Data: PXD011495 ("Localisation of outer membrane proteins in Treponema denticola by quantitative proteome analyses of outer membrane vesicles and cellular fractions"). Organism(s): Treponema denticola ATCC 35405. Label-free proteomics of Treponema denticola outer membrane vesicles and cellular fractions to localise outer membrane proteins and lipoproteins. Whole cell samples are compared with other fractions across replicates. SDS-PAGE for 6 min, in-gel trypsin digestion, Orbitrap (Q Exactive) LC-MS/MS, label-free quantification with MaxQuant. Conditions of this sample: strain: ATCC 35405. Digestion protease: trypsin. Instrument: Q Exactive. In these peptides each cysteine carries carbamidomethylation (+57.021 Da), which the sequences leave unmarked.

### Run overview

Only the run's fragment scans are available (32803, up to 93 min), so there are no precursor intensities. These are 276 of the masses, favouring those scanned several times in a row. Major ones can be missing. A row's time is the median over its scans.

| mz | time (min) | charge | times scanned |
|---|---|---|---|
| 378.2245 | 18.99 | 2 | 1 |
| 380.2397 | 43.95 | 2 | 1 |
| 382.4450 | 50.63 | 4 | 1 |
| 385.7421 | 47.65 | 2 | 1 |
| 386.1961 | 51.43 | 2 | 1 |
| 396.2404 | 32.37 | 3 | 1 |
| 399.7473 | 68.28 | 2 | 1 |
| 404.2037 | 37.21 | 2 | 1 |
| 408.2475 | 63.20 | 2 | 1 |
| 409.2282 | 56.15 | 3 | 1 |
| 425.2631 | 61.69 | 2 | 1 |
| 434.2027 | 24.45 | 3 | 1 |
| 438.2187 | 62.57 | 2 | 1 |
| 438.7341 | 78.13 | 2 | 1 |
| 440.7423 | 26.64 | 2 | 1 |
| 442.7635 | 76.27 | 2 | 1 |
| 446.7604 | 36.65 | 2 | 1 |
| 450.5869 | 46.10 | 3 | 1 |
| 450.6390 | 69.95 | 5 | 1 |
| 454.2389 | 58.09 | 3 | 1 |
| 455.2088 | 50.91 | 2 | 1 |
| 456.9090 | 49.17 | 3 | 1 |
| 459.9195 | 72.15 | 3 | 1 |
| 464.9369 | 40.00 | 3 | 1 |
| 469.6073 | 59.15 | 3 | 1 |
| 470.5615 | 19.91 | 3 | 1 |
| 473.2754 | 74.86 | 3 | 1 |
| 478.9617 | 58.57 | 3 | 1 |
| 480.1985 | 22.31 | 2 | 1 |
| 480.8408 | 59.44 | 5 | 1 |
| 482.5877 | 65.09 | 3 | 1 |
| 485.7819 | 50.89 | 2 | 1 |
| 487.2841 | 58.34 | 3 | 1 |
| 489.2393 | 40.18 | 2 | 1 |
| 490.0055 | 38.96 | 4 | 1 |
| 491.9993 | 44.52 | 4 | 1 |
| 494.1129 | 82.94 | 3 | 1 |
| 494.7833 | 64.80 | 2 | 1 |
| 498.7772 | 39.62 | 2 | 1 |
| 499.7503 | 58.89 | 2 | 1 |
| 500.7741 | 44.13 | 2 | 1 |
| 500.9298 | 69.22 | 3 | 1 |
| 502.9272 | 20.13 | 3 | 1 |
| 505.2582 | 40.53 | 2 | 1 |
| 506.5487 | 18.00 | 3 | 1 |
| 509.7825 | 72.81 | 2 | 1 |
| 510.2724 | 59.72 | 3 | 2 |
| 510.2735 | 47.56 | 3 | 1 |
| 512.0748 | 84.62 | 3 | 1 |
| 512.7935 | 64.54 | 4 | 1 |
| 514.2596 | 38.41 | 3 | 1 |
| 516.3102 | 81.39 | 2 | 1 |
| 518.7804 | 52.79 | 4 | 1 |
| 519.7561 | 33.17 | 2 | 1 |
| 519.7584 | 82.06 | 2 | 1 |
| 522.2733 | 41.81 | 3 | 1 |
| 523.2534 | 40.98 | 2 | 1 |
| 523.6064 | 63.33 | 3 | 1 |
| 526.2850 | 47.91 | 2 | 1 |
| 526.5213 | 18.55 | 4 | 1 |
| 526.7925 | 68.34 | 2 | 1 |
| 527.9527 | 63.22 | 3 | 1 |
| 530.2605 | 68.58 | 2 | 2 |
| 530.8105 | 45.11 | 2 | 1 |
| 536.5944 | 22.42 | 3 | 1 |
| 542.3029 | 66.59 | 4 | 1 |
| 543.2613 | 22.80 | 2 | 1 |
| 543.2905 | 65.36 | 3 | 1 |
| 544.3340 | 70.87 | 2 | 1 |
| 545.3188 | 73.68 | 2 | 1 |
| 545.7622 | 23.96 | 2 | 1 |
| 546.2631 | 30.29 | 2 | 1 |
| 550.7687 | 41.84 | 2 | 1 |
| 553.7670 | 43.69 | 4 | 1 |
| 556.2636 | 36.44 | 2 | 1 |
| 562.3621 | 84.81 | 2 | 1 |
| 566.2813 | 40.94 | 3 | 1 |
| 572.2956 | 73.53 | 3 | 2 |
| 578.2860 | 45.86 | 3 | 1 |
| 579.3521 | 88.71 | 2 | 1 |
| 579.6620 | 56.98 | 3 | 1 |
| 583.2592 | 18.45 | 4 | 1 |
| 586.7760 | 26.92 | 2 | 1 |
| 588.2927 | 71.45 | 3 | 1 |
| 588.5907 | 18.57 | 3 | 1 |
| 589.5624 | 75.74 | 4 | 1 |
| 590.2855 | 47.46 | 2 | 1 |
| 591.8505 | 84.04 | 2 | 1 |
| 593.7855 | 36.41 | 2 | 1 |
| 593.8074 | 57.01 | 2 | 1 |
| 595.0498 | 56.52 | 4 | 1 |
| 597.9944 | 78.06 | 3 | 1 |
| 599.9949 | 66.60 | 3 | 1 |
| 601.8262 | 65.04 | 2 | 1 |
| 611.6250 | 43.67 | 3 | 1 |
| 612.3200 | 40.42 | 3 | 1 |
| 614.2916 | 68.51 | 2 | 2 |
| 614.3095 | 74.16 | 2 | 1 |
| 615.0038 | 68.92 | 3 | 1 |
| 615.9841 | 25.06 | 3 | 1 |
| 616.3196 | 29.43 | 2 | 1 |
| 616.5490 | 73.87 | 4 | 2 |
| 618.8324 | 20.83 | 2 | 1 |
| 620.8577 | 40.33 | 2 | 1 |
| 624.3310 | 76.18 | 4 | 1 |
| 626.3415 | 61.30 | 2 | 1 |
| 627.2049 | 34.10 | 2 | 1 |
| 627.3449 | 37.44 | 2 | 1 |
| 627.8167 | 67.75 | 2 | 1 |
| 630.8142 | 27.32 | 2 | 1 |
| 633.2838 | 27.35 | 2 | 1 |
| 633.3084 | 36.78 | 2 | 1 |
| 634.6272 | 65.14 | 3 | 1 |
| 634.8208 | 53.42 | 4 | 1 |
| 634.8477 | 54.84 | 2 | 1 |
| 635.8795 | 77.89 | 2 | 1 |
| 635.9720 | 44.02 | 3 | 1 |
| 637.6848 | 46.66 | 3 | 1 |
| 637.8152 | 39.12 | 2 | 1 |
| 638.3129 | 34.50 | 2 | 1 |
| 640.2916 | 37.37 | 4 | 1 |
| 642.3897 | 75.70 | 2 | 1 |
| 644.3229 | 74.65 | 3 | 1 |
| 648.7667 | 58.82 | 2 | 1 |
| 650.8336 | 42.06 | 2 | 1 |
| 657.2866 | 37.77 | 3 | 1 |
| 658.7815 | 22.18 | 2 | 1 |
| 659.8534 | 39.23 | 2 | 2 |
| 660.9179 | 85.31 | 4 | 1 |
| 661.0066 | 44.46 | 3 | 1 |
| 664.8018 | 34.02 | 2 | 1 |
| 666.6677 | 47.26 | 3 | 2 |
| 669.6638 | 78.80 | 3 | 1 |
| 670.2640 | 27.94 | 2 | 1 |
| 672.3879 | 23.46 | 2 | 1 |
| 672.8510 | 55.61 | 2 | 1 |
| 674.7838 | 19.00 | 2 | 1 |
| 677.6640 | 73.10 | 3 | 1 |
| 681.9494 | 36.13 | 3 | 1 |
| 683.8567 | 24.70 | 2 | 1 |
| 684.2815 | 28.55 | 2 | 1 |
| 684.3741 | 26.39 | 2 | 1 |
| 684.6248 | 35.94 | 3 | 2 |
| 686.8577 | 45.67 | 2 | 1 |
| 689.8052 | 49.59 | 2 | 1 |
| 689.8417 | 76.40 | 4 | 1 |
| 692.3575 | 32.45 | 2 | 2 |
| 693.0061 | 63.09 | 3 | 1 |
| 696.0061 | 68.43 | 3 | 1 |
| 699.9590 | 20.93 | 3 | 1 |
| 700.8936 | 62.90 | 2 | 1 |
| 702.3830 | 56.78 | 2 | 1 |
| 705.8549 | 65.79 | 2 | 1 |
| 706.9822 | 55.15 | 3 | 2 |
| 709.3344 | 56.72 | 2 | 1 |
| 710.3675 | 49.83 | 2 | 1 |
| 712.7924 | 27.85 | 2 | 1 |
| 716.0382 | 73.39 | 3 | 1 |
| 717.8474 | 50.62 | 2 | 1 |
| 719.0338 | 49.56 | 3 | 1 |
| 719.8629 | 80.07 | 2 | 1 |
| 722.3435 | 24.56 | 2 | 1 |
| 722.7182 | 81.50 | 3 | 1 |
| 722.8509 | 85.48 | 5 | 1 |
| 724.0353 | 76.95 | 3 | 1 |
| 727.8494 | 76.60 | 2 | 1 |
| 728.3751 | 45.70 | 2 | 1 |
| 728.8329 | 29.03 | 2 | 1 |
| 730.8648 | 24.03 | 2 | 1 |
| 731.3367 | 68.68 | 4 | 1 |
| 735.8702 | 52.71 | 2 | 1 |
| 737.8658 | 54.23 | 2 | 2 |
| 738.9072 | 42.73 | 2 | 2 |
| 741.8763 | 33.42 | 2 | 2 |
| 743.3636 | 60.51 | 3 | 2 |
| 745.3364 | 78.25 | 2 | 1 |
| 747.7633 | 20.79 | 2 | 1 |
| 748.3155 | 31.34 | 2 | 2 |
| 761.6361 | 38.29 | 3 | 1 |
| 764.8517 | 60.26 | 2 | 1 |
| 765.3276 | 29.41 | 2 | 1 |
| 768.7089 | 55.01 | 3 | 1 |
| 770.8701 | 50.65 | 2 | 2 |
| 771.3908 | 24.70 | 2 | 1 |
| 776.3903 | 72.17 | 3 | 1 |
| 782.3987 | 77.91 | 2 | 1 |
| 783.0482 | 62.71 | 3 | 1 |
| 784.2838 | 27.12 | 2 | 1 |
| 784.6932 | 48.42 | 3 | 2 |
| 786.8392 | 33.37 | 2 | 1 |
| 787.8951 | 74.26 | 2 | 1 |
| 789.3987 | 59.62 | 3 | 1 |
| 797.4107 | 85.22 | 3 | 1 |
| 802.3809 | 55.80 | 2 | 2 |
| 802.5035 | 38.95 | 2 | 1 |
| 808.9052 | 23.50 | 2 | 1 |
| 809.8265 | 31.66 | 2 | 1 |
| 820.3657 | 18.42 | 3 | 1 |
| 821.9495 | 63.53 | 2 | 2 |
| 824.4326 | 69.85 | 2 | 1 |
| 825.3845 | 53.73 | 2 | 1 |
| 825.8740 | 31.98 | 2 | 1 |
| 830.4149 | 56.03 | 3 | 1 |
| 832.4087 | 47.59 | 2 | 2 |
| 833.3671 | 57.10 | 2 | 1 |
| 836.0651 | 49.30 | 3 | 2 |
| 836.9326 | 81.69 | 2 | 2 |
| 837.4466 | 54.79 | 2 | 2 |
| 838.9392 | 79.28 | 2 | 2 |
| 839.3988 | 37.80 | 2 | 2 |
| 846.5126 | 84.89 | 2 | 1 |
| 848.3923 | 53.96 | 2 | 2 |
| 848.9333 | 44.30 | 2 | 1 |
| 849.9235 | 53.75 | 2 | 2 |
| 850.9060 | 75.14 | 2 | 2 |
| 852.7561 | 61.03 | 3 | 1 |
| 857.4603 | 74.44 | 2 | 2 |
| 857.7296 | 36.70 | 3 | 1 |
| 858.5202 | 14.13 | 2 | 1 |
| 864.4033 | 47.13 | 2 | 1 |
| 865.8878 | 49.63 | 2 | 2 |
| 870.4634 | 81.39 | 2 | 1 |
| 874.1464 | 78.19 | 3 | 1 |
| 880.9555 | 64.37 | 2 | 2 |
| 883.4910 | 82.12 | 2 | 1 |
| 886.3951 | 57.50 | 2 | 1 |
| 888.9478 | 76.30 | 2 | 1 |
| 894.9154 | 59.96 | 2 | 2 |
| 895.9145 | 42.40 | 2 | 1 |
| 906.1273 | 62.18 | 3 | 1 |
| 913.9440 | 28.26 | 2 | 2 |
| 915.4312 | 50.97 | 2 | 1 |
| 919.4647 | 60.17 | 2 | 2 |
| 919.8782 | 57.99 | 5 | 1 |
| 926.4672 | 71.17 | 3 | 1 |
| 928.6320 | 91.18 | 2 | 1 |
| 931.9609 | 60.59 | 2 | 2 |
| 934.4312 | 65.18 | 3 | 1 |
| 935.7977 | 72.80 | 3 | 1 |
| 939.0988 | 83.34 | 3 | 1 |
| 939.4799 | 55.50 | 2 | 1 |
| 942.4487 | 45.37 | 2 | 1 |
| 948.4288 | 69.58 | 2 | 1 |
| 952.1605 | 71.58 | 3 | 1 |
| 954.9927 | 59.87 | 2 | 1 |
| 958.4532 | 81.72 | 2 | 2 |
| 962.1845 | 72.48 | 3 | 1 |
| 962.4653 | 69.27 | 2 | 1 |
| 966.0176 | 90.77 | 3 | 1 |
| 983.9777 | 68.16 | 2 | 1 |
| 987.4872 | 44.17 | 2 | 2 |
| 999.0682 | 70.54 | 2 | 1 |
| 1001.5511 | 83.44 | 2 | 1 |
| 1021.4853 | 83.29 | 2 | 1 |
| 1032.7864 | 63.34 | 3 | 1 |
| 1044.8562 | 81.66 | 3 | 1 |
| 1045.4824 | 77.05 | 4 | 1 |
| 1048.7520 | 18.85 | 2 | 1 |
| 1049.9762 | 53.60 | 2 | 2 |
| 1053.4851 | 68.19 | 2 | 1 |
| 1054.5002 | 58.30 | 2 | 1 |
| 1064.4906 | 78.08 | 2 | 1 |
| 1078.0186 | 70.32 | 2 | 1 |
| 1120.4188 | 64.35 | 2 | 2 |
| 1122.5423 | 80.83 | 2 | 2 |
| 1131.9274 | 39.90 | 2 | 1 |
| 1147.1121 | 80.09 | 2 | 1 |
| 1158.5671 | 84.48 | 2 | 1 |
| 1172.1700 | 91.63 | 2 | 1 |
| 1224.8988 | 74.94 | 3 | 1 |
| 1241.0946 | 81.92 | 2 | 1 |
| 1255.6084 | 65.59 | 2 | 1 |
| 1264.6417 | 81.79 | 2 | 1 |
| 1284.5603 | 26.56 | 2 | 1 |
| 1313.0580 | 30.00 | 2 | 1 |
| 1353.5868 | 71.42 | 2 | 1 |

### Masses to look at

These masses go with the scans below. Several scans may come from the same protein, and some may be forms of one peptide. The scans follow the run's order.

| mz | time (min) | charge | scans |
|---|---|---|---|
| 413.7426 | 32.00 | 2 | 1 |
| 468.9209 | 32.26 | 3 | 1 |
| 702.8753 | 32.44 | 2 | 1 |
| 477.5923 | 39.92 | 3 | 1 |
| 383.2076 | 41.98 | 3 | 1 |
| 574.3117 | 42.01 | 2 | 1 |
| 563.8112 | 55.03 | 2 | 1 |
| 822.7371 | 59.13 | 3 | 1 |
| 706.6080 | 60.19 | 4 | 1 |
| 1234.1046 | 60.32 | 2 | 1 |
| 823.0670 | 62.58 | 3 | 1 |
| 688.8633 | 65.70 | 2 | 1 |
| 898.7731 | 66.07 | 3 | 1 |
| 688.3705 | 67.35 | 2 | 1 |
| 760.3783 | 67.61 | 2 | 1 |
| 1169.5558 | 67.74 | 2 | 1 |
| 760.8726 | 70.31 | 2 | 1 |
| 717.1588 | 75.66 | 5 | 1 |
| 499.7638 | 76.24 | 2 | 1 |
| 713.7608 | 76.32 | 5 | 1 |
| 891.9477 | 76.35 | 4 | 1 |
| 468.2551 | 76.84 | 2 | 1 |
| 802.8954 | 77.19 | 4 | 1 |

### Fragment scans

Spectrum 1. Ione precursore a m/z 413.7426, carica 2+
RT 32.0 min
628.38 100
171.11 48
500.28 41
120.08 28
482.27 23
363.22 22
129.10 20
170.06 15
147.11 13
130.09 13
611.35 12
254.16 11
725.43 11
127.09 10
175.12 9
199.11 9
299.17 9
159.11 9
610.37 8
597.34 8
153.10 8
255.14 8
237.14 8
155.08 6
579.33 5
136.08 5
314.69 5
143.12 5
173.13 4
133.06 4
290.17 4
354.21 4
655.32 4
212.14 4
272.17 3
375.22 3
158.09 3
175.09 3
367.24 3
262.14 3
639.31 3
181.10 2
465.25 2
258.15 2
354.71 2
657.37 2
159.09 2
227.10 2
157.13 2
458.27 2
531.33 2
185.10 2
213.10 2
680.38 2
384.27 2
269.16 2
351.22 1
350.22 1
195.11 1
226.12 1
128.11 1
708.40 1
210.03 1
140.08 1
Sequence: TPPRIDK - confident, 99%
Fragment assignments: 147.11 = y(1); 262.14 = y(2); 375.22 = y(3); 531.33 = y(4); 628.38 = y(5); 314.69 = y(5)^2; 725.43 = y(6); 363.22 = y(6)^2; 199.11 = b(2); 680.38 = b(6); 129.10 = y(1)-H2O; 130.09 = y(1)-NH3; 610.37 = y(5)-H2O; 611.35 = y(5)-NH3; 708.40 = y(6)-NH3; 354.21 = y(6)-H2O^2; 354.71 = y(6)-NH3^2; 181.10 = b(2)-H2O; 171.11 = a(2); 195.11 = internal PP; 254.16 = internal PR; 351.22 = internal PPR; 367.24 = internal PRI; 482.27 = internal PRID; 579.33 = internal PPRID

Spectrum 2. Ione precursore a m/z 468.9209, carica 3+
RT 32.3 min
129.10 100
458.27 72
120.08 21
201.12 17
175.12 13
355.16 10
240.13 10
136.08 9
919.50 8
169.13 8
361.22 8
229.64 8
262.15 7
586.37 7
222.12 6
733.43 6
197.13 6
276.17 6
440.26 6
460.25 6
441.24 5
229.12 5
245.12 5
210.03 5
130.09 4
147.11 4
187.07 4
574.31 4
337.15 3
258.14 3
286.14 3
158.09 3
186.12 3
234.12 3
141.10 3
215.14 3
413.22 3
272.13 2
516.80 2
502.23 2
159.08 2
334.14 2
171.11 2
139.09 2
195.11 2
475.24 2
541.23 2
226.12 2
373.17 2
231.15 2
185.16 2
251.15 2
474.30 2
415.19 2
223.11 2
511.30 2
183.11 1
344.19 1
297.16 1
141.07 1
Sequence: EKDIGEFKPVSR - confident, 99%
Fragment assignments: 175.12 = y(1); 262.15 = y(2); 361.22 = y(3); 458.27 = y(4); 229.64 = y(4)^2; 586.37 = y(5); 733.43 = y(6); 919.50 = y(8); 460.25 = y(8)^2; 516.80 = y(9)^2; 574.31 = y(10)^2; 258.14 = b(2); 373.17 = b(3); 158.09 = y(1)-NH3; 245.12 = y(2)-NH3; 344.19 = y(3)-NH3; 440.26 = y(4)-H2O; 441.24 = y(4)-NH3; 240.13 = b(2)-H2O; 355.16 = b(3)-H2O; 159.08 = internal GE-CO; 169.13 = internal PV-CO; 171.11 = internal IG; 187.07 = internal GE; 197.13 = internal PV; 201.12 = internal DI-CO; 229.12 = internal DI; 276.17 = internal FK; 286.14 = internal DIG; 334.14 = internal GEF; 415.19 = internal DIGE; 120.08 = imm. F

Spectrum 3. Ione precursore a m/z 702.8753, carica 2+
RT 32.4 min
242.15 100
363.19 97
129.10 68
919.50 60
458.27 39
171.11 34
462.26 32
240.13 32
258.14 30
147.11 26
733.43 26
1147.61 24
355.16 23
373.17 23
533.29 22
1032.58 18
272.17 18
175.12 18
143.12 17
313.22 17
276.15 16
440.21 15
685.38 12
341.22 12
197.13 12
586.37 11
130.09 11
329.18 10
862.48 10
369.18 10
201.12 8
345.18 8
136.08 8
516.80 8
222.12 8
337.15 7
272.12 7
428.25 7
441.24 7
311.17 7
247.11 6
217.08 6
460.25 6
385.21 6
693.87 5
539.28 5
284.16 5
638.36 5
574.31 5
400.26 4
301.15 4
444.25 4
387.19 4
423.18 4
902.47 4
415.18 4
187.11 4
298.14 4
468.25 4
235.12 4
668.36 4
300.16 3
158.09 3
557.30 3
Same neutral mass as scan 2, in a different charge state and at about the same time. The peaks in common include scan 2's y(1), y(4), y(5), y(6), y(8), y(8)^2, y(9)^2 and y(10)^2.
Sequence: EKDIGEFKPVSR - confident, 99%
Fragment assignments: 175.12 = y(1); 458.27 = y(4); 586.37 = y(5); 733.43 = y(6); 862.48 = y(7); 919.50 = y(8); 460.25 = y(8)^2; 1032.58 = y(9); 516.80 = y(9)^2; 1147.61 = y(10); 574.31 = y(10)^2; 638.36 = y(11)^2; 258.14 = b(2); 373.17 = b(3); 158.09 = y(1)-NH3; 441.24 = y(4)-NH3; 902.47 = y(8)-NH3; 240.13 = b(2)-H2O; 355.16 = b(3)-H2O; 468.25 = b(4)-H2O; 345.18 = a(3); 693.87 = precursor-H2O^2; 284.16 = internal PVS; 300.16 = internal IGE; 415.18 = internal DIGE

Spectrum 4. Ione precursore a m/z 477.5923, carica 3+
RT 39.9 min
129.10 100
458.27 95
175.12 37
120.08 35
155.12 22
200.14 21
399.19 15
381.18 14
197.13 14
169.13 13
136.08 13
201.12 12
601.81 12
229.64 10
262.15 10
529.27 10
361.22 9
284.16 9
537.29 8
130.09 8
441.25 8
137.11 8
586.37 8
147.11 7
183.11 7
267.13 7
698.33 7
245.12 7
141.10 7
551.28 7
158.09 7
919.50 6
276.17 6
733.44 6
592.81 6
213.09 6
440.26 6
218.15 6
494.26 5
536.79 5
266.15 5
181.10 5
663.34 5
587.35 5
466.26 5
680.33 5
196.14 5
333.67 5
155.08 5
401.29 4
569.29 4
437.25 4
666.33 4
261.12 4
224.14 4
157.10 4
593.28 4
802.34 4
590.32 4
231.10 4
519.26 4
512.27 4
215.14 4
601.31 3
Relative to scan 2, this peptide measures about 26.01 Da heavier. The peaks in common include scan 2's y(1), y(2), y(3), y(4), y(4)^2, y(5), y(6) and y(8). Moved by the same mass: scan 2's b(2) to 284.16, b(3) to 399.19.
Sequence: [Delta:H(2)C(2)]-EKDIGEFKPVSR - probable, 90%
Fragment assignments: 175.12 = y(1); 262.15 = y(2); 361.22 = y(3); 458.27 = y(4); 229.64 = y(4)^2; 586.37 = y(5); 733.44 = y(6); 919.50 = y(8); 284.16 = b(2); 399.19 = b(3); 512.27 = b(4); 569.29 = b(5); 698.33 = b(6); 158.09 = y(1)-NH3; 245.12 = y(2)-NH3; 440.26 = y(4)-H2O; 441.25 = y(4)-NH3; 266.15 = b(2)-H2O; 267.13 = b(2)-NH3; 381.18 = b(3)-H2O; 494.26 = b(4)-H2O; 551.28 = b(5)-H2O; 680.33 = b(6)-H2O; 169.13 = internal PV-CO; 197.13 = internal PV; 276.17 = internal FK; 120.08 = imm. F

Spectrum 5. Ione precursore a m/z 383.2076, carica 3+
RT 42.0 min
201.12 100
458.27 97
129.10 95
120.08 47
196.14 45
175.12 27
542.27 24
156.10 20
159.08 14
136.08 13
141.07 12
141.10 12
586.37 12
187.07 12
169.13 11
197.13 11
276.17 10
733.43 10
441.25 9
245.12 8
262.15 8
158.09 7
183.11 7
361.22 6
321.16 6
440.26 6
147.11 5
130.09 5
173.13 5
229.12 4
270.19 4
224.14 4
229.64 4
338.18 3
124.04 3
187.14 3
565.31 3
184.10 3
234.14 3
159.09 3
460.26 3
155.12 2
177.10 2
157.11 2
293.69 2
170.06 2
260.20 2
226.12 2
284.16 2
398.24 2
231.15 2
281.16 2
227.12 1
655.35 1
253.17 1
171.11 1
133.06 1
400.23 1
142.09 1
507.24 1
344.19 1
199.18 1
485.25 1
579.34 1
Relative to scan 3, the neutral mass is about 257.14 Da lighter. The peaks in common include that scan's y(1), y(4), y(5), y(6) and y(8)^2.
Sequence: DIGEFKPVSR - confident, 99%
Fragment assignments: 175.12 = y(1); 262.15 = y(2); 361.22 = y(3); 458.27 = y(4); 229.64 = y(4)^2; 586.37 = y(5); 293.69 = y(5)^2; 733.43 = y(6); 460.26 = y(8)^2; 229.12 = b(2); 157.11 = y(1)-H2O; 158.09 = y(1)-NH3; 245.12 = y(2)-NH3; 344.19 = y(3)-NH3; 440.26 = y(4)-H2O; 441.25 = y(4)-NH3; 201.12 = a(2); 159.08 = internal GE-CO; 169.13 = internal PV-CO; 171.11 = internal IG; 187.07 = internal GE; 197.13 = internal PV; 276.17 = internal FK; 284.16 = internal PVS; 120.08 = imm. F

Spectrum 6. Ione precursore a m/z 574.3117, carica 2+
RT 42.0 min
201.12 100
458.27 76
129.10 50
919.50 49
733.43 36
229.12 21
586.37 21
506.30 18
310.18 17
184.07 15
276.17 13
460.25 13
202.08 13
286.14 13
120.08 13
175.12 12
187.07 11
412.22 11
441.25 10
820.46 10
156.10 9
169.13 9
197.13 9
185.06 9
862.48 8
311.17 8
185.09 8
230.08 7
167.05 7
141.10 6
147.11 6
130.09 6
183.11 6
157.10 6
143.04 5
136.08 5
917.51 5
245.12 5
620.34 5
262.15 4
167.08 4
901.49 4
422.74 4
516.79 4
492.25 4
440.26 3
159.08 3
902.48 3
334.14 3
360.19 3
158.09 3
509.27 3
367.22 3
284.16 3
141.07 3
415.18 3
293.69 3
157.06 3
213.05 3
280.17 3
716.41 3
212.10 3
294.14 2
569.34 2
The same neutral mass as scan 5, at another charge and at about the same time. Recurring here: scan 5's b(2), y(1), y(2), y(4), y(5), y(5)^2, y(6) and y(8)^2.
Sequence: DIGEFKPVSR - confident, 99%
Fragment assignments: 175.12 = y(1); 262.15 = y(2); 458.27 = y(4); 586.37 = y(5); 293.69 = y(5)^2; 733.43 = y(6); 367.22 = y(6)^2; 862.48 = y(7); 919.50 = y(8); 460.25 = y(8)^2; 516.79 = y(9)^2; 229.12 = b(2); 286.14 = b(3); 415.18 = b(4); 158.09 = y(1)-NH3; 245.12 = y(2)-NH3; 440.26 = y(4)-H2O; 441.25 = y(4)-NH3; 569.34 = y(5)-NH3; 716.41 = y(6)-NH3; 422.74 = y(7)-H2O^2; 901.49 = y(8)-H2O; 902.48 = y(8)-NH3; 201.12 = a(2); 159.08 = internal GE-CO; 169.13 = internal PV-CO; 187.07 = internal GE; 197.13 = internal PV; 276.17 = internal FK; 284.16 = internal PVS; 334.14 = internal GEF; 120.08 = imm. F
Probable second peptide in the scan: NDPSLNPVYK/2 at m/z 573.79, with 147.11 = y(1); 230.08 = b(2); 310.18 = y(2); 506.30 = y(4); 620.34 = y(5); 820.46 = y(7); 917.51 = y(8)

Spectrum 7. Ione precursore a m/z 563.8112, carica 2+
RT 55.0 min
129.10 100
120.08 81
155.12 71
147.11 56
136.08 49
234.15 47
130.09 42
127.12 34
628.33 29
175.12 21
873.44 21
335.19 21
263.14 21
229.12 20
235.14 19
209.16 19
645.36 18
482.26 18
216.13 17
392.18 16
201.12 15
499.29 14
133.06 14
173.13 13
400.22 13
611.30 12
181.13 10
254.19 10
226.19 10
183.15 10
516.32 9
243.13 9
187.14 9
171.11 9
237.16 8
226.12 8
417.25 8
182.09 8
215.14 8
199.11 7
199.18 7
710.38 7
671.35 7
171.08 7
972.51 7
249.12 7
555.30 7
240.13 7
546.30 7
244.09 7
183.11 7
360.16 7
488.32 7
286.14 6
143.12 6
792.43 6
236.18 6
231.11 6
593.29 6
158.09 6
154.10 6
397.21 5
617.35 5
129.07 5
Sequence: [Delta:H(2)C(2)]-KVYVEFTSK - probable, 90%
Fragment assignments: 147.11 = y(1); 234.15 = y(2); 335.19 = y(3); 482.26 = y(4); 611.30 = y(5); 710.38 = y(6); 873.44 = y(7); 972.51 = y(8); 155.12 = b(1); 254.19 = b(2); 417.25 = b(3); 516.32 = b(4); 645.36 = b(5); 792.43 = b(6); 129.10 = y(1)-H2O; 130.09 = y(1)-NH3; 216.13 = y(2)-H2O; 593.29 = y(5)-H2O; 236.18 = b(2)-H2O; 237.16 = b(2)-NH3; 400.22 = b(3)-NH3; 499.29 = b(4)-NH3; 628.33 = b(5)-NH3; 127.12 = a(1); 226.19 = a(2); 488.32 = a(4); 555.30 = precursor-NH3^2; 201.12 = internal VE-CO; 229.12 = internal VE; 231.11 = internal FT-H2O; 235.14 = internal VY-CO; 249.12 = internal FT; 263.14 = internal VY; 392.18 = internal YVE; 120.08 = imm. F; 136.08 = imm. Y

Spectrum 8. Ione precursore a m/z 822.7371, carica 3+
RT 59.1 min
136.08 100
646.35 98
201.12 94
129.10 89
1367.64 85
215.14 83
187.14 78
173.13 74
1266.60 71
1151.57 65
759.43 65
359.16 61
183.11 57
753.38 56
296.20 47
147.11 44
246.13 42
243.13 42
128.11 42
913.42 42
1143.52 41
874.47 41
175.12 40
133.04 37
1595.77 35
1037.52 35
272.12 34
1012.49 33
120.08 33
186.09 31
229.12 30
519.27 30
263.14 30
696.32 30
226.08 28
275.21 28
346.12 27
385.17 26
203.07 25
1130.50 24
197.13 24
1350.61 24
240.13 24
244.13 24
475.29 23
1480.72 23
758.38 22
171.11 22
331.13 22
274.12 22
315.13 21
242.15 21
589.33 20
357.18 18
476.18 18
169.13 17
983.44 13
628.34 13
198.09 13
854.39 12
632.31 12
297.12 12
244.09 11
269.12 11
Sequence: VTIENASGVDITDNYDIGNAEKK - confident, 99%
Fragment assignments: 147.11 = y(1); 275.21 = y(2); 475.29 = y(4); 589.33 = y(5); 646.35 = y(6); 759.43 = y(7); 874.47 = y(8); 1037.52 = y(9); 519.27 = y(9)^2; 1151.57 = y(10); 1266.60 = y(11); 1367.64 = y(12); 1480.72 = y(13); 1595.77 = y(14); 1012.49 = y(19)^2; 201.12 = b(2); 628.34 = b(6); 129.10 = y(1)-H2O; 1350.61 = y(12)-NH3; 183.11 = b(2)-H2O; 296.20 = b(3)-H2O; 173.13 = a(2); 171.11 = internal IG; 186.09 = internal NA; 187.14 = internal TI-CO; 197.13 = internal TI-H2O; 215.14 = internal TI; 226.08 = internal EN-H2O; 229.12 = internal DI; 243.13 = internal IE; 244.09 = internal EN; 244.13 = internal SGV; 272.12 = internal GVD; 297.12 = internal ENA-H2O; 315.13 = internal ENA; 331.13 = internal TDN; 357.18 = internal IEN; 359.16 = internal SGVD; 136.08 = imm. Y

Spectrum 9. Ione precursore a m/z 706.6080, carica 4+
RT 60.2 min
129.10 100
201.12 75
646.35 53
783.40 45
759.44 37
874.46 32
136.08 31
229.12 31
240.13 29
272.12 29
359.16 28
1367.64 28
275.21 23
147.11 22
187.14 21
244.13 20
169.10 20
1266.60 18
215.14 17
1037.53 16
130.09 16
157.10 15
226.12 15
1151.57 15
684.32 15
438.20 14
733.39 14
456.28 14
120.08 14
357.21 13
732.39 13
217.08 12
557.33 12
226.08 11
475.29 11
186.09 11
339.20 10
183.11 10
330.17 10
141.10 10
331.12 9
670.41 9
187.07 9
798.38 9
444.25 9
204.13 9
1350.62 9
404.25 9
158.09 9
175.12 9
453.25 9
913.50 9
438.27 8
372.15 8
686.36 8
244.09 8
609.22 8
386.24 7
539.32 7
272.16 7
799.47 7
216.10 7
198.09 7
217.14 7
Sequence: IDKVTIENASGVDITDNYDIGNAEKK as its M+1 isotope - confident, 99%
Fragment assignments: 147.11 = y(1); 275.21 = y(2); 404.25 = y(3); 475.29 = y(4); 646.35 = y(6); 759.44 = y(7); 874.46 = y(8); 1037.53 = y(9); 1151.57 = y(10); 1266.60 = y(11); 1367.64 = y(12); 684.32 = y(12)^2; 798.38 = y(14)^2; 229.12 = b(2); 357.21 = b(3); 456.28 = b(4); 557.33 = b(5); 670.41 = b(6); 913.50 = b(8); 129.10 = y(1)-H2O; 130.09 = y(1)-NH3; 386.24 = y(3)-H2O; 1350.62 = y(12)-NH3; 339.20 = b(3)-H2O; 438.27 = b(4)-H2O; 539.32 = b(5)-H2O; 201.12 = a(2); 157.10 = internal GV; 158.09 = internal NA-CO; 186.09 = internal NA; 187.14 = internal TI-CO; 198.09 = internal ASG-H2O; 215.14 = internal TI; 216.10 = internal ASG; 217.08 = internal TD; 226.08 = internal EN-H2O; 244.09 = internal EN; 244.13 = internal DK; 272.12 = internal GVD; 330.17 = internal DIT; 331.12 = internal TDN; 359.16 = internal SGVD; 372.15 = internal GNAE; 136.08 = imm. Y

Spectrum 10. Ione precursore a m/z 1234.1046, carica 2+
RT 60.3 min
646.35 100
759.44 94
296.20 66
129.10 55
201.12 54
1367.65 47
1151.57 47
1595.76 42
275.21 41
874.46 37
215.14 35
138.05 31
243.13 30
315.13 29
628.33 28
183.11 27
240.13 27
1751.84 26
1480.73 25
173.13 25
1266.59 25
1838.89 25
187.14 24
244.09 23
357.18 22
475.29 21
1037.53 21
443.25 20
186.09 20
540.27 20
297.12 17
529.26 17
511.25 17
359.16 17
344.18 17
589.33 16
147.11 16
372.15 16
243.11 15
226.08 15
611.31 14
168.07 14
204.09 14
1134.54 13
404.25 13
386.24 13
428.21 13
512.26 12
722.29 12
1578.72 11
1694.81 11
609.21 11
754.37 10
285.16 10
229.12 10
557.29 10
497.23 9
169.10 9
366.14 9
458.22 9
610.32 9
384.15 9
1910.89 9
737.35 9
Sequence: VTIENASGVDITDNYDIGNAEKK as its M+1 isotope - confident, 99%
Fragment assignments: 147.11 = y(1); 275.21 = y(2); 404.25 = y(3); 475.29 = y(4); 589.33 = y(5); 646.35 = y(6); 759.44 = y(7); 874.46 = y(8); 1037.53 = y(9); 1151.57 = y(10); 1266.59 = y(11); 1367.65 = y(12); 1480.73 = y(13); 1595.76 = y(14); 1694.81 = y(15); 1751.84 = y(16); 1838.89 = y(17); 201.12 = b(2); 443.25 = b(4); 557.29 = b(5); 628.33 = b(6); 129.10 = y(1)-H2O; 386.24 = y(3)-H2O; 1134.54 = y(10)-NH3; 1578.72 = y(14)-NH3; 183.11 = b(2)-H2O; 296.20 = b(3)-H2O; 540.27 = b(5)-NH3; 610.32 = b(6)-H2O; 611.31 = b(6)-NH3; 754.37 = b(8)-H2O; 173.13 = a(2); 186.09 = internal NA; 187.14 = internal TI-CO; 215.14 = internal TI; 226.08 = internal EN-H2O; 229.12 = internal DI; 243.11 = internal GNA; 243.13 = internal IE; 244.09 = internal EN; 285.16 = internal IGN; 297.12 = internal ENA-H2O; 315.13 = internal ENA; 344.18 = internal TIE; 357.18 = internal IEN; 359.16 = internal SGVD; 372.15 = internal GNAE; 428.21 = internal IENA; 458.22 = internal TIEN

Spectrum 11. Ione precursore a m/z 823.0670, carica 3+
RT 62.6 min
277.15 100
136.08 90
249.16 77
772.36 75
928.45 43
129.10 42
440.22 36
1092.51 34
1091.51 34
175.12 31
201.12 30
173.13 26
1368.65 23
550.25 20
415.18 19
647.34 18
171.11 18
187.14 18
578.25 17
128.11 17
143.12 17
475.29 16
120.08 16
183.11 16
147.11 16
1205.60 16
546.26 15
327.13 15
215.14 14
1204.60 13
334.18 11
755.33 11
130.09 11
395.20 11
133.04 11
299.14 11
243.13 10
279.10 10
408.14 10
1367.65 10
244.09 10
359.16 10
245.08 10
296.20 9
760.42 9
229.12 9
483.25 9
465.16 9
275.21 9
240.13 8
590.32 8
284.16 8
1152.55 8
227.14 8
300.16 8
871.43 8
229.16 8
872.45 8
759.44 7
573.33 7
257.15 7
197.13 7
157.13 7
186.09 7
Compared with scan 8, the neutral mass is about 0.99 Da heavier. The peaks in common include scan 8's b(2), y(1), y(2) and y(4). Moved by the same mass: scan 8's y(5) to 590.32, y(6) to 647.34, y(7) to 760.42, y(10) to 1152.55, y(12) to 1368.65.
Sequence: VTIENASGVDITDNYDIGN[Deamidated]AEKK - probable, 90%
Fragment assignments: 147.11 = y(1); 275.21 = y(2); 475.29 = y(4); 590.32 = y(5); 647.34 = y(6); 760.42 = y(7); 1152.55 = y(10); 1368.65 = y(12); 201.12 = b(2); 129.10 = y(1)-H2O; 130.09 = y(1)-NH3; 183.11 = b(2)-H2O; 296.20 = b(3)-H2O; 173.13 = a(2); 244.09 = internal GN[Deamidated]A; 359.16 = internal SGVD; 136.08 = imm. Y

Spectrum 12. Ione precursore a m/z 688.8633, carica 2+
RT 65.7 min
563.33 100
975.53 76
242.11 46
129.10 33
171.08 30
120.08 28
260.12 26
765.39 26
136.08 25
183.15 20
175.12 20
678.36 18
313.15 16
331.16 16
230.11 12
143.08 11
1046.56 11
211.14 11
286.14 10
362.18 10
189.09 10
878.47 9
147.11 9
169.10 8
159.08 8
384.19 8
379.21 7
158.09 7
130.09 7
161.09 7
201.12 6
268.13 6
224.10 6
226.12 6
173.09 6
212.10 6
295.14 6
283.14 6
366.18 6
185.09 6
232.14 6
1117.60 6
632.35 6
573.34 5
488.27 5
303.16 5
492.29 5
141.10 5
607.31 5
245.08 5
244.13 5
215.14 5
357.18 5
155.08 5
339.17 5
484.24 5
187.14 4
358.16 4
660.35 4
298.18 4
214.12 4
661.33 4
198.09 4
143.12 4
Sequence: TSAAAPLSN[Deamidated]AIFGR - confident, 99%
Fragment assignments: 175.12 = y(1); 232.14 = y(2); 379.21 = y(3); 492.29 = y(4); 563.33 = y(5); 678.36 = y(6); 765.39 = y(7); 878.47 = y(8); 975.53 = y(9); 488.27 = y(9)^2; 1046.56 = y(10); 1117.60 = y(11); 189.09 = b(2); 260.12 = b(3); 331.16 = b(4); 158.09 = y(1)-NH3; 362.18 = y(3)-NH3; 661.33 = y(6)-NH3; 171.08 = b(2)-H2O; 242.11 = b(3)-H2O; 313.15 = b(4)-H2O; 384.19 = b(5)-H2O; 161.09 = a(2); 303.16 = a(4); 141.10 = internal AP-CO; 143.08 = internal AA; 159.08 = internal SA; 169.10 = internal AP; 183.15 = internal PL-CO; 201.12 = internal LS; 211.14 = internal PL; 212.10 = internal SAA-H2O; 214.12 = internal AAA; 230.11 = internal SAA; 298.18 = internal PLS; 484.24 = internal PLSN[Deamidated]A; 120.08 = imm. F

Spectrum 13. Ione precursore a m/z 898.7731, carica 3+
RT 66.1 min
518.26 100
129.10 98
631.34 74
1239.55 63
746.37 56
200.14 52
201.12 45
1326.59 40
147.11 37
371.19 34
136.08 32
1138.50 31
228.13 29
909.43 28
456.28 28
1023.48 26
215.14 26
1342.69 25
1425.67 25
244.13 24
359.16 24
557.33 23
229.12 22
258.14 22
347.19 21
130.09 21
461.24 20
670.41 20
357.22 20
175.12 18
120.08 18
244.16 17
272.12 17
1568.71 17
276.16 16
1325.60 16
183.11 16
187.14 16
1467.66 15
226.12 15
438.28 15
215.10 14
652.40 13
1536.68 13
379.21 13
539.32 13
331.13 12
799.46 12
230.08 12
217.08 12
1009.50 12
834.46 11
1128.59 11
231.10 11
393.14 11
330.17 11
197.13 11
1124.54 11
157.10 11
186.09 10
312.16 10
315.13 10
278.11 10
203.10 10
Sequence: IDKVTIENASGVDITDNYDIGNAEK - confident, 99%
Fragment assignments: 147.11 = y(1); 276.16 = y(2); 347.19 = y(3); 461.24 = y(4); 518.26 = y(5); 631.34 = y(6); 746.37 = y(7); 909.43 = y(8); 1023.48 = y(9); 1138.50 = y(10); 1239.55 = y(11); 1467.66 = y(13); 229.12 = b(2); 357.22 = b(3); 456.28 = b(4); 557.33 = b(5); 670.41 = b(6); 799.46 = b(7); 1128.59 = b(11); 1342.69 = b(13); 129.10 = y(1)-H2O; 130.09 = y(1)-NH3; 258.14 = y(2)-H2O; 330.17 = y(3)-NH3; 438.28 = b(4)-H2O; 539.32 = b(5)-H2O; 652.40 = b(6)-H2O; 201.12 = a(2); 157.10 = internal GV; 186.09 = internal NA; 187.14 = internal TI-CO; 197.13 = internal TI-H2O; 215.10 = internal VD; 215.14 = internal TI; 217.08 = internal TD; 230.08 = internal DN; 244.13 = internal DK; 272.12 = internal GVD; 278.11 = internal NY; 315.13 = internal ENA; 331.13 = internal TDN; 359.16 = internal SGVD; 393.14 = internal DNY; 136.08 = imm. Y

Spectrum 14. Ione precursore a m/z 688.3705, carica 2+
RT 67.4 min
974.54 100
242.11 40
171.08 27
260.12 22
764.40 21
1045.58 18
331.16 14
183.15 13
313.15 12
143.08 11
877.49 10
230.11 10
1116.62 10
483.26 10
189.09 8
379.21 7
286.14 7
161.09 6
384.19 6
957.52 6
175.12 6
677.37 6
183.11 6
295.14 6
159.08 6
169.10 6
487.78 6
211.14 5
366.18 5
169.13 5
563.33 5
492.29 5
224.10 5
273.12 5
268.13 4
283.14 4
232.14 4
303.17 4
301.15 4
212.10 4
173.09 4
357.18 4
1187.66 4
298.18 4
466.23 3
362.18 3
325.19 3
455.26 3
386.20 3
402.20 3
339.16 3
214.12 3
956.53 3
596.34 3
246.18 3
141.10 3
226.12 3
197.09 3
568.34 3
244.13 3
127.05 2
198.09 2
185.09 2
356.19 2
Compared with scan 12, the neutral mass is about 0.99 Da lighter. Shared peaks include scan 12's b(2), b(3), b(4), y(1), y(2), y(3), y(4) and y(5). Moved by the same mass, divided by the ion's charge: scan 12's y(6) to 677.37, y(7) to 764.40, y(8) to 877.49, y(9) to 974.54, y(9)^2 to 487.78.
Sequence: TSAAAPLSNAIFGR - confident, 99%
Fragment assignments: 175.12 = y(1); 232.14 = y(2); 379.21 = y(3); 492.29 = y(4); 563.33 = y(5); 677.37 = y(6); 764.40 = y(7); 877.49 = y(8); 974.54 = y(9); 487.78 = y(9)^2; 1045.58 = y(10); 1116.62 = y(11); 1187.66 = y(12); 189.09 = b(2); 260.12 = b(3); 331.16 = b(4); 402.20 = b(5); 362.18 = y(3)-NH3; 956.53 = y(9)-H2O; 957.52 = y(9)-NH3; 171.08 = b(2)-H2O; 242.11 = b(3)-H2O; 313.15 = b(4)-H2O; 384.19 = b(5)-H2O; 161.09 = a(2); 303.17 = a(4); 141.10 = internal AP-CO; 143.08 = internal AA; 159.08 = internal SA; 169.10 = internal AP; 183.15 = internal PL-CO; 211.14 = internal PL; 212.10 = internal SAA-H2O; 214.12 = internal AAA; 230.11 = internal SAA; 273.12 = internal SNA; 298.18 = internal PLS; 301.15 = internal SAAA; 386.20 = internal LSNA; 483.26 = internal PLSNA; 596.34 = internal PLSNAI

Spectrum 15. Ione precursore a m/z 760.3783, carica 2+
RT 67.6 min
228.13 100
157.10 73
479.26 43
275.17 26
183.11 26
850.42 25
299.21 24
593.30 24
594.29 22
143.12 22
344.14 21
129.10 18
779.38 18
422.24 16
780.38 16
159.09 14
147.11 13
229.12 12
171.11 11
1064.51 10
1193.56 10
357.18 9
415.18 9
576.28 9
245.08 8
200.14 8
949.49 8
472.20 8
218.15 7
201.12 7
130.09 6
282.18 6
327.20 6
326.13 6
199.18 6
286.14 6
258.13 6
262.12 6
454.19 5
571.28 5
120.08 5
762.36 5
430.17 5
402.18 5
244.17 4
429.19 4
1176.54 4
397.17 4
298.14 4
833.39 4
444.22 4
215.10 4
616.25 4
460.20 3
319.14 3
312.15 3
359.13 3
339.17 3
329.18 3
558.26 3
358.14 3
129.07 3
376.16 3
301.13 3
Sequence: VGAVEDVAWNGFGAK - confident, 99%
Fragment assignments: 147.11 = y(1); 218.15 = y(2); 275.17 = y(3); 422.24 = y(4); 479.26 = y(5); 593.30 = y(6); 779.38 = y(7); 850.42 = y(8); 949.49 = y(9); 1064.51 = y(10); 1193.56 = y(11); 157.10 = b(2); 228.13 = b(3); 327.20 = b(4); 571.28 = b(6); 130.09 = y(1)-NH3; 201.12 = y(2)-NH3; 576.28 = y(6)-NH3; 762.36 = y(7)-NH3; 833.39 = y(8)-NH3; 1176.54 = y(11)-NH3; 129.10 = a(2); 200.14 = a(3); 299.21 = a(4); 129.07 = internal GA; 143.12 = internal AV-CO; 171.11 = internal AV; 215.10 = internal DV; 229.12 = internal VE; 245.08 = internal ED; 258.13 = internal AW; 262.12 = internal GFG; 286.14 = internal DVA; 301.13 = internal WN; 319.14 = internal NGF; 326.13 = internal VED-H2O; 344.14 = internal VED; 357.18 = internal GAVE; 376.16 = internal NGFG; 415.18 = internal AVED; 429.19 = internal AWNG; 120.08 = imm. F; 159.09 = imm. W

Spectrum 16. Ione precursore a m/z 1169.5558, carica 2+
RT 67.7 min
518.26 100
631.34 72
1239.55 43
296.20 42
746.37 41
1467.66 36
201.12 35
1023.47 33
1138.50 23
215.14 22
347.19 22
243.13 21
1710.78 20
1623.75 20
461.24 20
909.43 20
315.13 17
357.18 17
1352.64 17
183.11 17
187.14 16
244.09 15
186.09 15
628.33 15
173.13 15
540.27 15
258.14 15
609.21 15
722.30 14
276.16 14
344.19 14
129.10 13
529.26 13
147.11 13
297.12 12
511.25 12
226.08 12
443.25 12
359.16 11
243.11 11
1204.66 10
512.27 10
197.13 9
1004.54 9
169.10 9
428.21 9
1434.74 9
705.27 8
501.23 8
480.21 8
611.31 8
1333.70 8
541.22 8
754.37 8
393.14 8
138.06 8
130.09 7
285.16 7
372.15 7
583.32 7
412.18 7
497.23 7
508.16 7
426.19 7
Against scan 8, the neutral mass is about 128.09 Da lighter. Shared peaks include that scan's b(2), b(6) and y(1). Moved by the same mass: scan 8's y(4) to 347.19 (y(3) here), y(5) to 461.24 (y(4) here), y(6) to 518.26 (y(5) here), y(7) to 631.34 (y(6) here), y(8) to 746.37 (y(7) here).
Sequence: VTIENASGVDITDNYDIGNAEK - confident, 99%
Fragment assignments: 147.11 = y(1); 276.16 = y(2); 347.19 = y(3); 461.24 = y(4); 518.26 = y(5); 631.34 = y(6); 746.37 = y(7); 909.43 = y(8); 1023.47 = y(9); 1138.50 = y(10); 1239.55 = y(11); 1352.64 = y(12); 1467.66 = y(13); 1623.75 = y(15); 1710.78 = y(16); 201.12 = b(2); 443.25 = b(4); 628.33 = b(6); 129.10 = y(1)-H2O; 130.09 = y(1)-NH3; 258.14 = y(2)-H2O; 501.23 = y(5)-NH3; 183.11 = b(2)-H2O; 296.20 = b(3)-H2O; 540.27 = b(5)-NH3; 611.31 = b(6)-NH3; 754.37 = b(8)-H2O; 173.13 = a(2); 186.09 = internal NA; 187.14 = internal TI-CO; 197.13 = internal TI-H2O; 215.14 = internal TI; 226.08 = internal EN-H2O; 243.11 = internal GNA; 243.13 = internal IE; 244.09 = internal EN; 285.16 = internal IGN; 297.12 = internal ENA-H2O; 315.13 = internal ENA; 344.19 = internal TIE; 357.18 = internal IEN; 359.16 = internal SGVD; 372.15 = internal GNAE; 393.14 = internal DNY; 428.21 = internal IENA

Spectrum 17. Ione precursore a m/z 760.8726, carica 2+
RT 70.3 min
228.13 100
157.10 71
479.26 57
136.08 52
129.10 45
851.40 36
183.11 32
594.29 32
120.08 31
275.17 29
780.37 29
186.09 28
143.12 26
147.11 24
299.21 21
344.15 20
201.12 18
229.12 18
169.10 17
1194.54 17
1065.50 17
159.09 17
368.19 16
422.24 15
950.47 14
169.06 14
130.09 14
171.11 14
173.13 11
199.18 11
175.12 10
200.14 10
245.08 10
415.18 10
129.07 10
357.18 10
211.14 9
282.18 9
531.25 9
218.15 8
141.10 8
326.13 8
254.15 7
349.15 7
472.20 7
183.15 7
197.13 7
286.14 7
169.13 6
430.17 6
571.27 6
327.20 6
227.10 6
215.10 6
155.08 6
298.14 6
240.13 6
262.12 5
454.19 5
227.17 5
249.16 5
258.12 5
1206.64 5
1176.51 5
Compared with scan 15, the neutral mass is about 0.99 Da heavier. The peaks in common include that scan's b(3), b(4), b(6), y(1), y(2), y(3), y(4) and y(5). Shifted by that mass: scan 15's y(6) to 594.29, y(7) to 780.37, y(8) to 851.40, y(9) to 950.47, y(10) to 1065.50.
Sequence: VGAVEDVAWN[Deamidated]GFGAK - confident, 99%
Fragment assignments: 147.11 = y(1); 218.15 = y(2); 275.17 = y(3); 422.24 = y(4); 479.26 = y(5); 594.29 = y(6); 780.37 = y(7); 851.40 = y(8); 950.47 = y(9); 1065.50 = y(10); 1194.54 = y(11); 157.10 = b(2); 228.13 = b(3); 327.20 = b(4); 571.27 = b(6); 130.09 = y(1)-NH3; 201.12 = y(2)-NH3; 129.10 = a(2); 200.14 = a(3); 299.21 = a(4); 129.07 = internal GA; 143.12 = internal AV-CO; 171.11 = internal AV; 215.10 = internal DV; 229.12 = internal VE; 245.08 = internal ED; 258.12 = internal AW; 262.12 = internal GFG; 286.14 = internal DVA; 326.13 = internal VED-H2O; 344.15 = internal VED; 357.18 = internal GAVE; 415.18 = internal AVED; 430.17 = internal AWN[Deamidated]G; 120.08 = imm. F; 159.09 = imm. W

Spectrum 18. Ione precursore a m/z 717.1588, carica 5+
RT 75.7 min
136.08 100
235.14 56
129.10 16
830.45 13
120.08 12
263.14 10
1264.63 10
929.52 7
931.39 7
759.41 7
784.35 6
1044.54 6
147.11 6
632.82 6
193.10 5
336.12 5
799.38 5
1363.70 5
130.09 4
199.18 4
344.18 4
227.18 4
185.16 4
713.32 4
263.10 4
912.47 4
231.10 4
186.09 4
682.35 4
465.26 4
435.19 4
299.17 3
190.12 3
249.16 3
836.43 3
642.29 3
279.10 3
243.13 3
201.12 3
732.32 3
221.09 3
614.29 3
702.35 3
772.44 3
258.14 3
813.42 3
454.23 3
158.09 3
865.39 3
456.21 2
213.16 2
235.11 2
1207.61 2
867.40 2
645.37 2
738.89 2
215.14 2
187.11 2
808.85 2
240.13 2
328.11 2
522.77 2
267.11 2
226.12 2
Sequence: YVFDIEHAAM[Oxidation]PDDKTELIIVGYDVANNRVEK as its M+1 isotope - probable, 85%; alternatively none of these - unlikely, 15%
Fragment assignments: 147.11 = y(1); 645.37 = y(5); 759.41 = y(6); 830.45 = y(7); 929.52 = y(8); 465.26 = y(8)^2; 1044.54 = y(9); 522.77 = y(9)^2; 1207.61 = y(10); 1264.63 = y(11); 632.82 = y(11)^2; 1363.70 = y(12); 682.35 = y(12)^2; 738.89 = y(13)^2; 263.14 = b(2); 129.10 = y(1)-H2O; 130.09 = y(1)-NH3; 258.14 = y(2)-H2O; 813.42 = y(7)-NH3; 235.14 = a(2); 158.09 = internal AN-CO; 185.16 = internal IV-CO; 186.09 = internal AN; 193.10 = internal GY-CO; 199.18 = internal LI-CO; 213.16 = internal IV; 215.14 = internal IE-CO; 221.09 = internal GY; 227.18 = internal LI; 231.10 = internal TE; 243.13 = internal IE; 263.10 = internal FD; 267.11 = internal EH; 279.10 = internal YD; 328.11 = internal PDD; 336.12 = internal GYD; 344.18 = internal TEL; 435.19 = internal VGYD; 456.21 = internal PDDK; 120.08 = imm. F; 136.08 = imm. Y

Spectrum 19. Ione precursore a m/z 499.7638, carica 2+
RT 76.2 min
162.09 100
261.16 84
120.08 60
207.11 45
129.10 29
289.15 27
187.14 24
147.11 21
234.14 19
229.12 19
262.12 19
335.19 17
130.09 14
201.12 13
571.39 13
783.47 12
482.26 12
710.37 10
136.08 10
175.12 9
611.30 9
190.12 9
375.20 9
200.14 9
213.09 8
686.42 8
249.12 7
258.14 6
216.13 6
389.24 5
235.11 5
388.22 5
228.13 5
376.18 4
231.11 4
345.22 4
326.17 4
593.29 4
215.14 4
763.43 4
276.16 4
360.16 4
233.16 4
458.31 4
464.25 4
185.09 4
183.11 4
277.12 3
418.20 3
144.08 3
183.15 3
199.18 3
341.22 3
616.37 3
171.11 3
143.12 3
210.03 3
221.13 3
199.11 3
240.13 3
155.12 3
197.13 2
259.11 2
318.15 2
Against scan 7, the neutral mass is about 128.09 Da lighter. Shared peaks include scan 7's y(1), y(2), y(3), y(4), y(5) and y(6). Shifted by that mass: that scan's b(3) to 289.15 (b(2) here), b(4) to 388.22 (b(3) here).
Sequence: [Delta:H(2)C(2)]-VYVEFTSK - probable, 90%
Fragment assignments: 147.11 = y(1); 234.14 = y(2); 335.19 = y(3); 482.26 = y(4); 611.30 = y(5); 710.37 = y(6); 289.15 = b(2); 388.22 = b(3); 129.10 = y(1)-H2O; 130.09 = y(1)-NH3; 216.13 = y(2)-H2O; 464.25 = y(4)-H2O; 593.29 = y(5)-H2O; 261.16 = a(2); 201.12 = internal VE-CO; 221.13 = internal FT-CO; 229.12 = internal VE; 231.11 = internal FT-H2O; 249.12 = internal FT; 259.11 = internal EF-H2O; 277.12 = internal EF; 376.18 = internal VEF; 120.08 = imm. F; 136.08 = imm. Y

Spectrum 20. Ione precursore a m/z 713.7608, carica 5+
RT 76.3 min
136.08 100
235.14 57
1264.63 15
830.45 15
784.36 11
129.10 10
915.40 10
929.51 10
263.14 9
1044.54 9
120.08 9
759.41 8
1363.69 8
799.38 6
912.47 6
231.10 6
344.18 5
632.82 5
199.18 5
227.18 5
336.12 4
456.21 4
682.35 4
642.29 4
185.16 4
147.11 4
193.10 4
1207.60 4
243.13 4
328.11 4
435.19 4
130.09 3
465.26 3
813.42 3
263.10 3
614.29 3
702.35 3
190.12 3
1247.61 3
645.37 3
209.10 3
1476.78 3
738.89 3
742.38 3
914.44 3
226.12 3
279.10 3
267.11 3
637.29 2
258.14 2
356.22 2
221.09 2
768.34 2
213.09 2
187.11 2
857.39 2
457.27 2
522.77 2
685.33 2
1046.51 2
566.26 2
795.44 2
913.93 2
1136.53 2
Sequence: YVFDIEHAAMPDDKTELIIVGYDVANNRVEK - probable, 90%
Fragment assignments: 147.11 = y(1); 645.37 = y(5); 759.41 = y(6); 830.45 = y(7); 929.51 = y(8); 465.26 = y(8)^2; 1044.54 = y(9); 522.77 = y(9)^2; 1207.60 = y(10); 1264.63 = y(11); 632.82 = y(11)^2; 1363.69 = y(12); 682.35 = y(12)^2; 1476.78 = y(13); 738.89 = y(13)^2; 795.44 = y(14)^2; 263.14 = b(2); 129.10 = y(1)-H2O; 130.09 = y(1)-NH3; 258.14 = y(2)-H2O; 742.38 = y(6)-NH3; 813.42 = y(7)-NH3; 1247.61 = y(11)-NH3; 235.14 = a(2); 193.10 = internal GY-CO; 199.18 = internal LI-CO; 209.10 = internal HA; 213.09 = internal PD; 221.09 = internal GY; 227.18 = internal LI; 231.10 = internal TE; 243.13 = internal IE; 263.10 = internal FD; 267.11 = internal EH; 279.10 = internal YD; 328.11 = internal PDD; 336.12 = internal GYD; 344.18 = internal TEL; 356.22 = internal ELI; 435.19 = internal VGYD; 456.21 = internal PDDK; 120.08 = imm. F; 136.08 = imm. Y

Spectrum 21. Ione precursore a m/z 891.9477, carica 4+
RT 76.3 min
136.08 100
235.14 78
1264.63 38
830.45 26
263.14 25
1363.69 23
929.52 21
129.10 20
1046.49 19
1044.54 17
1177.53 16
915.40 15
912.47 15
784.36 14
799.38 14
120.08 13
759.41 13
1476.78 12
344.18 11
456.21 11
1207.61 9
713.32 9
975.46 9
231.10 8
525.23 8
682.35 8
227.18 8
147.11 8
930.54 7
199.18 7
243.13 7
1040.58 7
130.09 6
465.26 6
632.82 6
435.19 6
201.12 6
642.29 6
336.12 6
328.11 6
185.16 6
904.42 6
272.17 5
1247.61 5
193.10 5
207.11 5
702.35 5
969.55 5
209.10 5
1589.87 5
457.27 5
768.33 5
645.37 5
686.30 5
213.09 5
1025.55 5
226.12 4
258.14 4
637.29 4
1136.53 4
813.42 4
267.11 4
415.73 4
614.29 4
Same neutral mass as scan 20, at another charge and at about the same time. Recurring here: that scan's y(8)^2, y(9), y(10), y(11), y(11)^2, y(12), y(12)^2 and y(13).
Sequence: YVFDIEHAAMPDDKTELIIVGYDVANNRVEK - confident, 99%
Fragment assignments: 147.11 = y(1); 645.37 = y(5); 759.41 = y(6); 830.45 = y(7); 415.73 = y(7)^2; 929.52 = y(8); 465.26 = y(8)^2; 1044.54 = y(9); 1207.61 = y(10); 1264.63 = y(11); 632.82 = y(11)^2; 1363.69 = y(12); 682.35 = y(12)^2; 1476.78 = y(13); 1589.87 = y(14); 263.14 = b(2); 525.23 = b(4); 904.42 = b(7); 975.46 = b(8); 1046.49 = b(9); 1177.53 = b(10); 129.10 = y(1)-H2O; 130.09 = y(1)-NH3; 258.14 = y(2)-H2O; 813.42 = y(7)-NH3; 1247.61 = y(11)-NH3; 235.14 = a(2); 199.18 = internal LI-CO; 209.10 = internal HA; 213.09 = internal PD; 227.18 = internal LI; 231.10 = internal TE; 243.13 = internal IE; 267.11 = internal EH; 328.11 = internal PDD; 336.12 = internal GYD; 344.18 = internal TEL; 435.19 = internal VGYD; 456.21 = internal PDDK; 686.30 = internal PDDKTE; 120.08 = imm. F; 136.08 = imm. Y

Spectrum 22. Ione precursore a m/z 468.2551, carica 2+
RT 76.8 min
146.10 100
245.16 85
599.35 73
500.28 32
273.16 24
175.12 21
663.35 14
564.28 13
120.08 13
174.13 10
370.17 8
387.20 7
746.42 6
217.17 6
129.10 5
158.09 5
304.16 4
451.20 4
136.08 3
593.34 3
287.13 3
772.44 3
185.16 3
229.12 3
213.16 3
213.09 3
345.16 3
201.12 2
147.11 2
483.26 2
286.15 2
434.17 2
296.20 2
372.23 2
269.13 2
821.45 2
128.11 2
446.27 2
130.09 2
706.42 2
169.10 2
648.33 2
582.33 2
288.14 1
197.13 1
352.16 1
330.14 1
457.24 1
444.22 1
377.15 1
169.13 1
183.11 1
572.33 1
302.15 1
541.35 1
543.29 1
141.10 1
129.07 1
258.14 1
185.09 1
Sequence: [Delta:H(2)C(2)]-VFVIM[Oxidation]ER - probable, 90%
Fragment assignments: 175.12 = y(1); 304.16 = y(2); 451.20 = y(3); 564.28 = y(4); 663.35 = y(5); 273.16 = b(2); 372.23 = b(3); 158.09 = y(1)-NH3; 286.15 = y(2)-H2O; 287.13 = y(2)-NH3; 387.20 = y(3)-CH4SO; 434.17 = y(3)-NH3; 500.28 = y(4)-CH4SO; 599.35 = y(5)-CH4SO; 746.42 = y(6)-CH4SO; 245.16 = a(2); 120.08 = imm. F

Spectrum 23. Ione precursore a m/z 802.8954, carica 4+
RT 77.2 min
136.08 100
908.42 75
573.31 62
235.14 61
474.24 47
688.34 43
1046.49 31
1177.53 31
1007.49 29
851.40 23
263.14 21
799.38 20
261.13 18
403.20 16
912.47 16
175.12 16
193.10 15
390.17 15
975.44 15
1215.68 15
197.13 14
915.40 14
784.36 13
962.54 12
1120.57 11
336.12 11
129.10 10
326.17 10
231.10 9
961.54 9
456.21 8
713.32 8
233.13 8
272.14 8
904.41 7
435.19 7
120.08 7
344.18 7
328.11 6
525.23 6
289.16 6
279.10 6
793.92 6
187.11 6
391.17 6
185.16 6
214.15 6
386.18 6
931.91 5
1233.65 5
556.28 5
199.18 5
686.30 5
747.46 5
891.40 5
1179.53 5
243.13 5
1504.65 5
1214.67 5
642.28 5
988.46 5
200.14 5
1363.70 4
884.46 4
Relative to scan 21, the neutral mass is about 356.21 Da lighter. Recurring here: that scan's b(2), b(4), b(7), b(9) and b(10). Shifted by that mass: that scan's y(5) to 289.16 (y(2) here), y(6) to 403.20 (y(3) here), y(7) to 474.24 (y(4) here), y(8) to 573.31 (y(5) here), y(9) to 688.34 (y(6) here).
Sequence: YVFDIEHAAMPDDKTELIIVGYDVANNR - confident, 99%
Fragment assignments: 175.12 = y(1); 289.16 = y(2); 403.20 = y(3); 474.24 = y(4); 573.31 = y(5); 688.34 = y(6); 851.40 = y(7); 908.42 = y(8); 1007.49 = y(9); 1120.57 = y(10); 1233.65 = y(11); 263.14 = b(2); 525.23 = b(4); 904.41 = b(7); 1046.49 = b(9); 1177.53 = b(10); 1504.65 = b(13); 931.91 = b(16)^2; 988.46 = b(17)^2; 272.14 = y(2)-NH3; 386.18 = y(3)-NH3; 556.28 = y(5)-NH3; 891.40 = y(8)-NH3; 686.30 = b(12)-H2O^2; 235.14 = a(2); 231.10 = internal TE; 243.13 = internal IE; 279.10 = internal YD; 326.17 = internal TEL-H2O; 328.11 = internal PDD; 336.12 = internal GYD; 344.18 = internal TEL; 435.19 = internal VGYD; 456.21 = internal PDDK; 120.08 = imm. F; 136.08 = imm. Y

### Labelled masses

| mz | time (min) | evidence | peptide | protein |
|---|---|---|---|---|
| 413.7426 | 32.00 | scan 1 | TPPRIDK | prcA |
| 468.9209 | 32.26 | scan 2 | EKDIGEFKPVSR | prcA |
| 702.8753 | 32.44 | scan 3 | EKDIGEFKPVSR | prcA |
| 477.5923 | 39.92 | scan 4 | [Delta:H(2)C(2)]-EKDIGEFKPVSR | prcA |
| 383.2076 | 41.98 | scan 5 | DIGEFKPVSR | prcA |
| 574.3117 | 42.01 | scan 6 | DIGEFKPVSR | prcA |
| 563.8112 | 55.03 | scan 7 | [Delta:H(2)C(2)]-KVYVEFTSK | prcA |
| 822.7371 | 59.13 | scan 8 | VTIENASGVDITDNYDIGNAEKK | prcA |
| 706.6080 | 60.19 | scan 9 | IDKVTIENASGVDITDNYDIGNAEKK as its M+1 isotope | prcA |
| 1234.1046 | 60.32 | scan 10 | VTIENASGVDITDNYDIGNAEKK as its M+1 isotope | prcA |
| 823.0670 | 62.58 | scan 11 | VTIENASGVDITDNYDIGN[Deamidated]AEKK | prcA |
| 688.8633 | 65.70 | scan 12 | TSAAAPLSN[Deamidated]AIFGR | prcA |
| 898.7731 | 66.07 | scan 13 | IDKVTIENASGVDITDNYDIGNAEK | prcA |
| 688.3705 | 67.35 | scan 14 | TSAAAPLSNAIFGR | prcA |
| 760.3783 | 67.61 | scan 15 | VGAVEDVAWNGFGAK | prcA |
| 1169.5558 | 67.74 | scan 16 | VTIENASGVDITDNYDIGNAEK | prcA |
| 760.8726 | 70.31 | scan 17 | VGAVEDVAWN[Deamidated]GFGAK | prcA |
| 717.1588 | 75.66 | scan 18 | YVFDIEHAAM[Oxidation]PDDKTELIIVGYDVANNRVEK as its M+1 isotope | prcA |
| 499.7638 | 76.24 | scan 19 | [Delta:H(2)C(2)]-VYVEFTSK | prcA |
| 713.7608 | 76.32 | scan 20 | YVFDIEHAAMPDDKTELIIVGYDVANNRVEK | prcA |
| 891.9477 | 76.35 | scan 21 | YVFDIEHAAMPDDKTELIIVGYDVANNRVEK | prcA |
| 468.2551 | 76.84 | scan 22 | [Delta:H(2)C(2)]-VFVIM[Oxidation]ER | prcA |
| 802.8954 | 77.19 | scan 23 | YVFDIEHAAMPDDKTELIIVGYDVANNR | prcA |

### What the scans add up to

- Scans 1, 2, 3, 4, 5, 6, 7, 8, 9, 10, 11, 12, 13, 14, 15, 16, 17, 18, 19, 20, 21, 22 and 23: 14 peptides of Protease complex-associated polypeptide (prcA, F7ITJ4). These scans cover residues 144-196, 228-258, 267-287 and 354-365 of its 639 residues.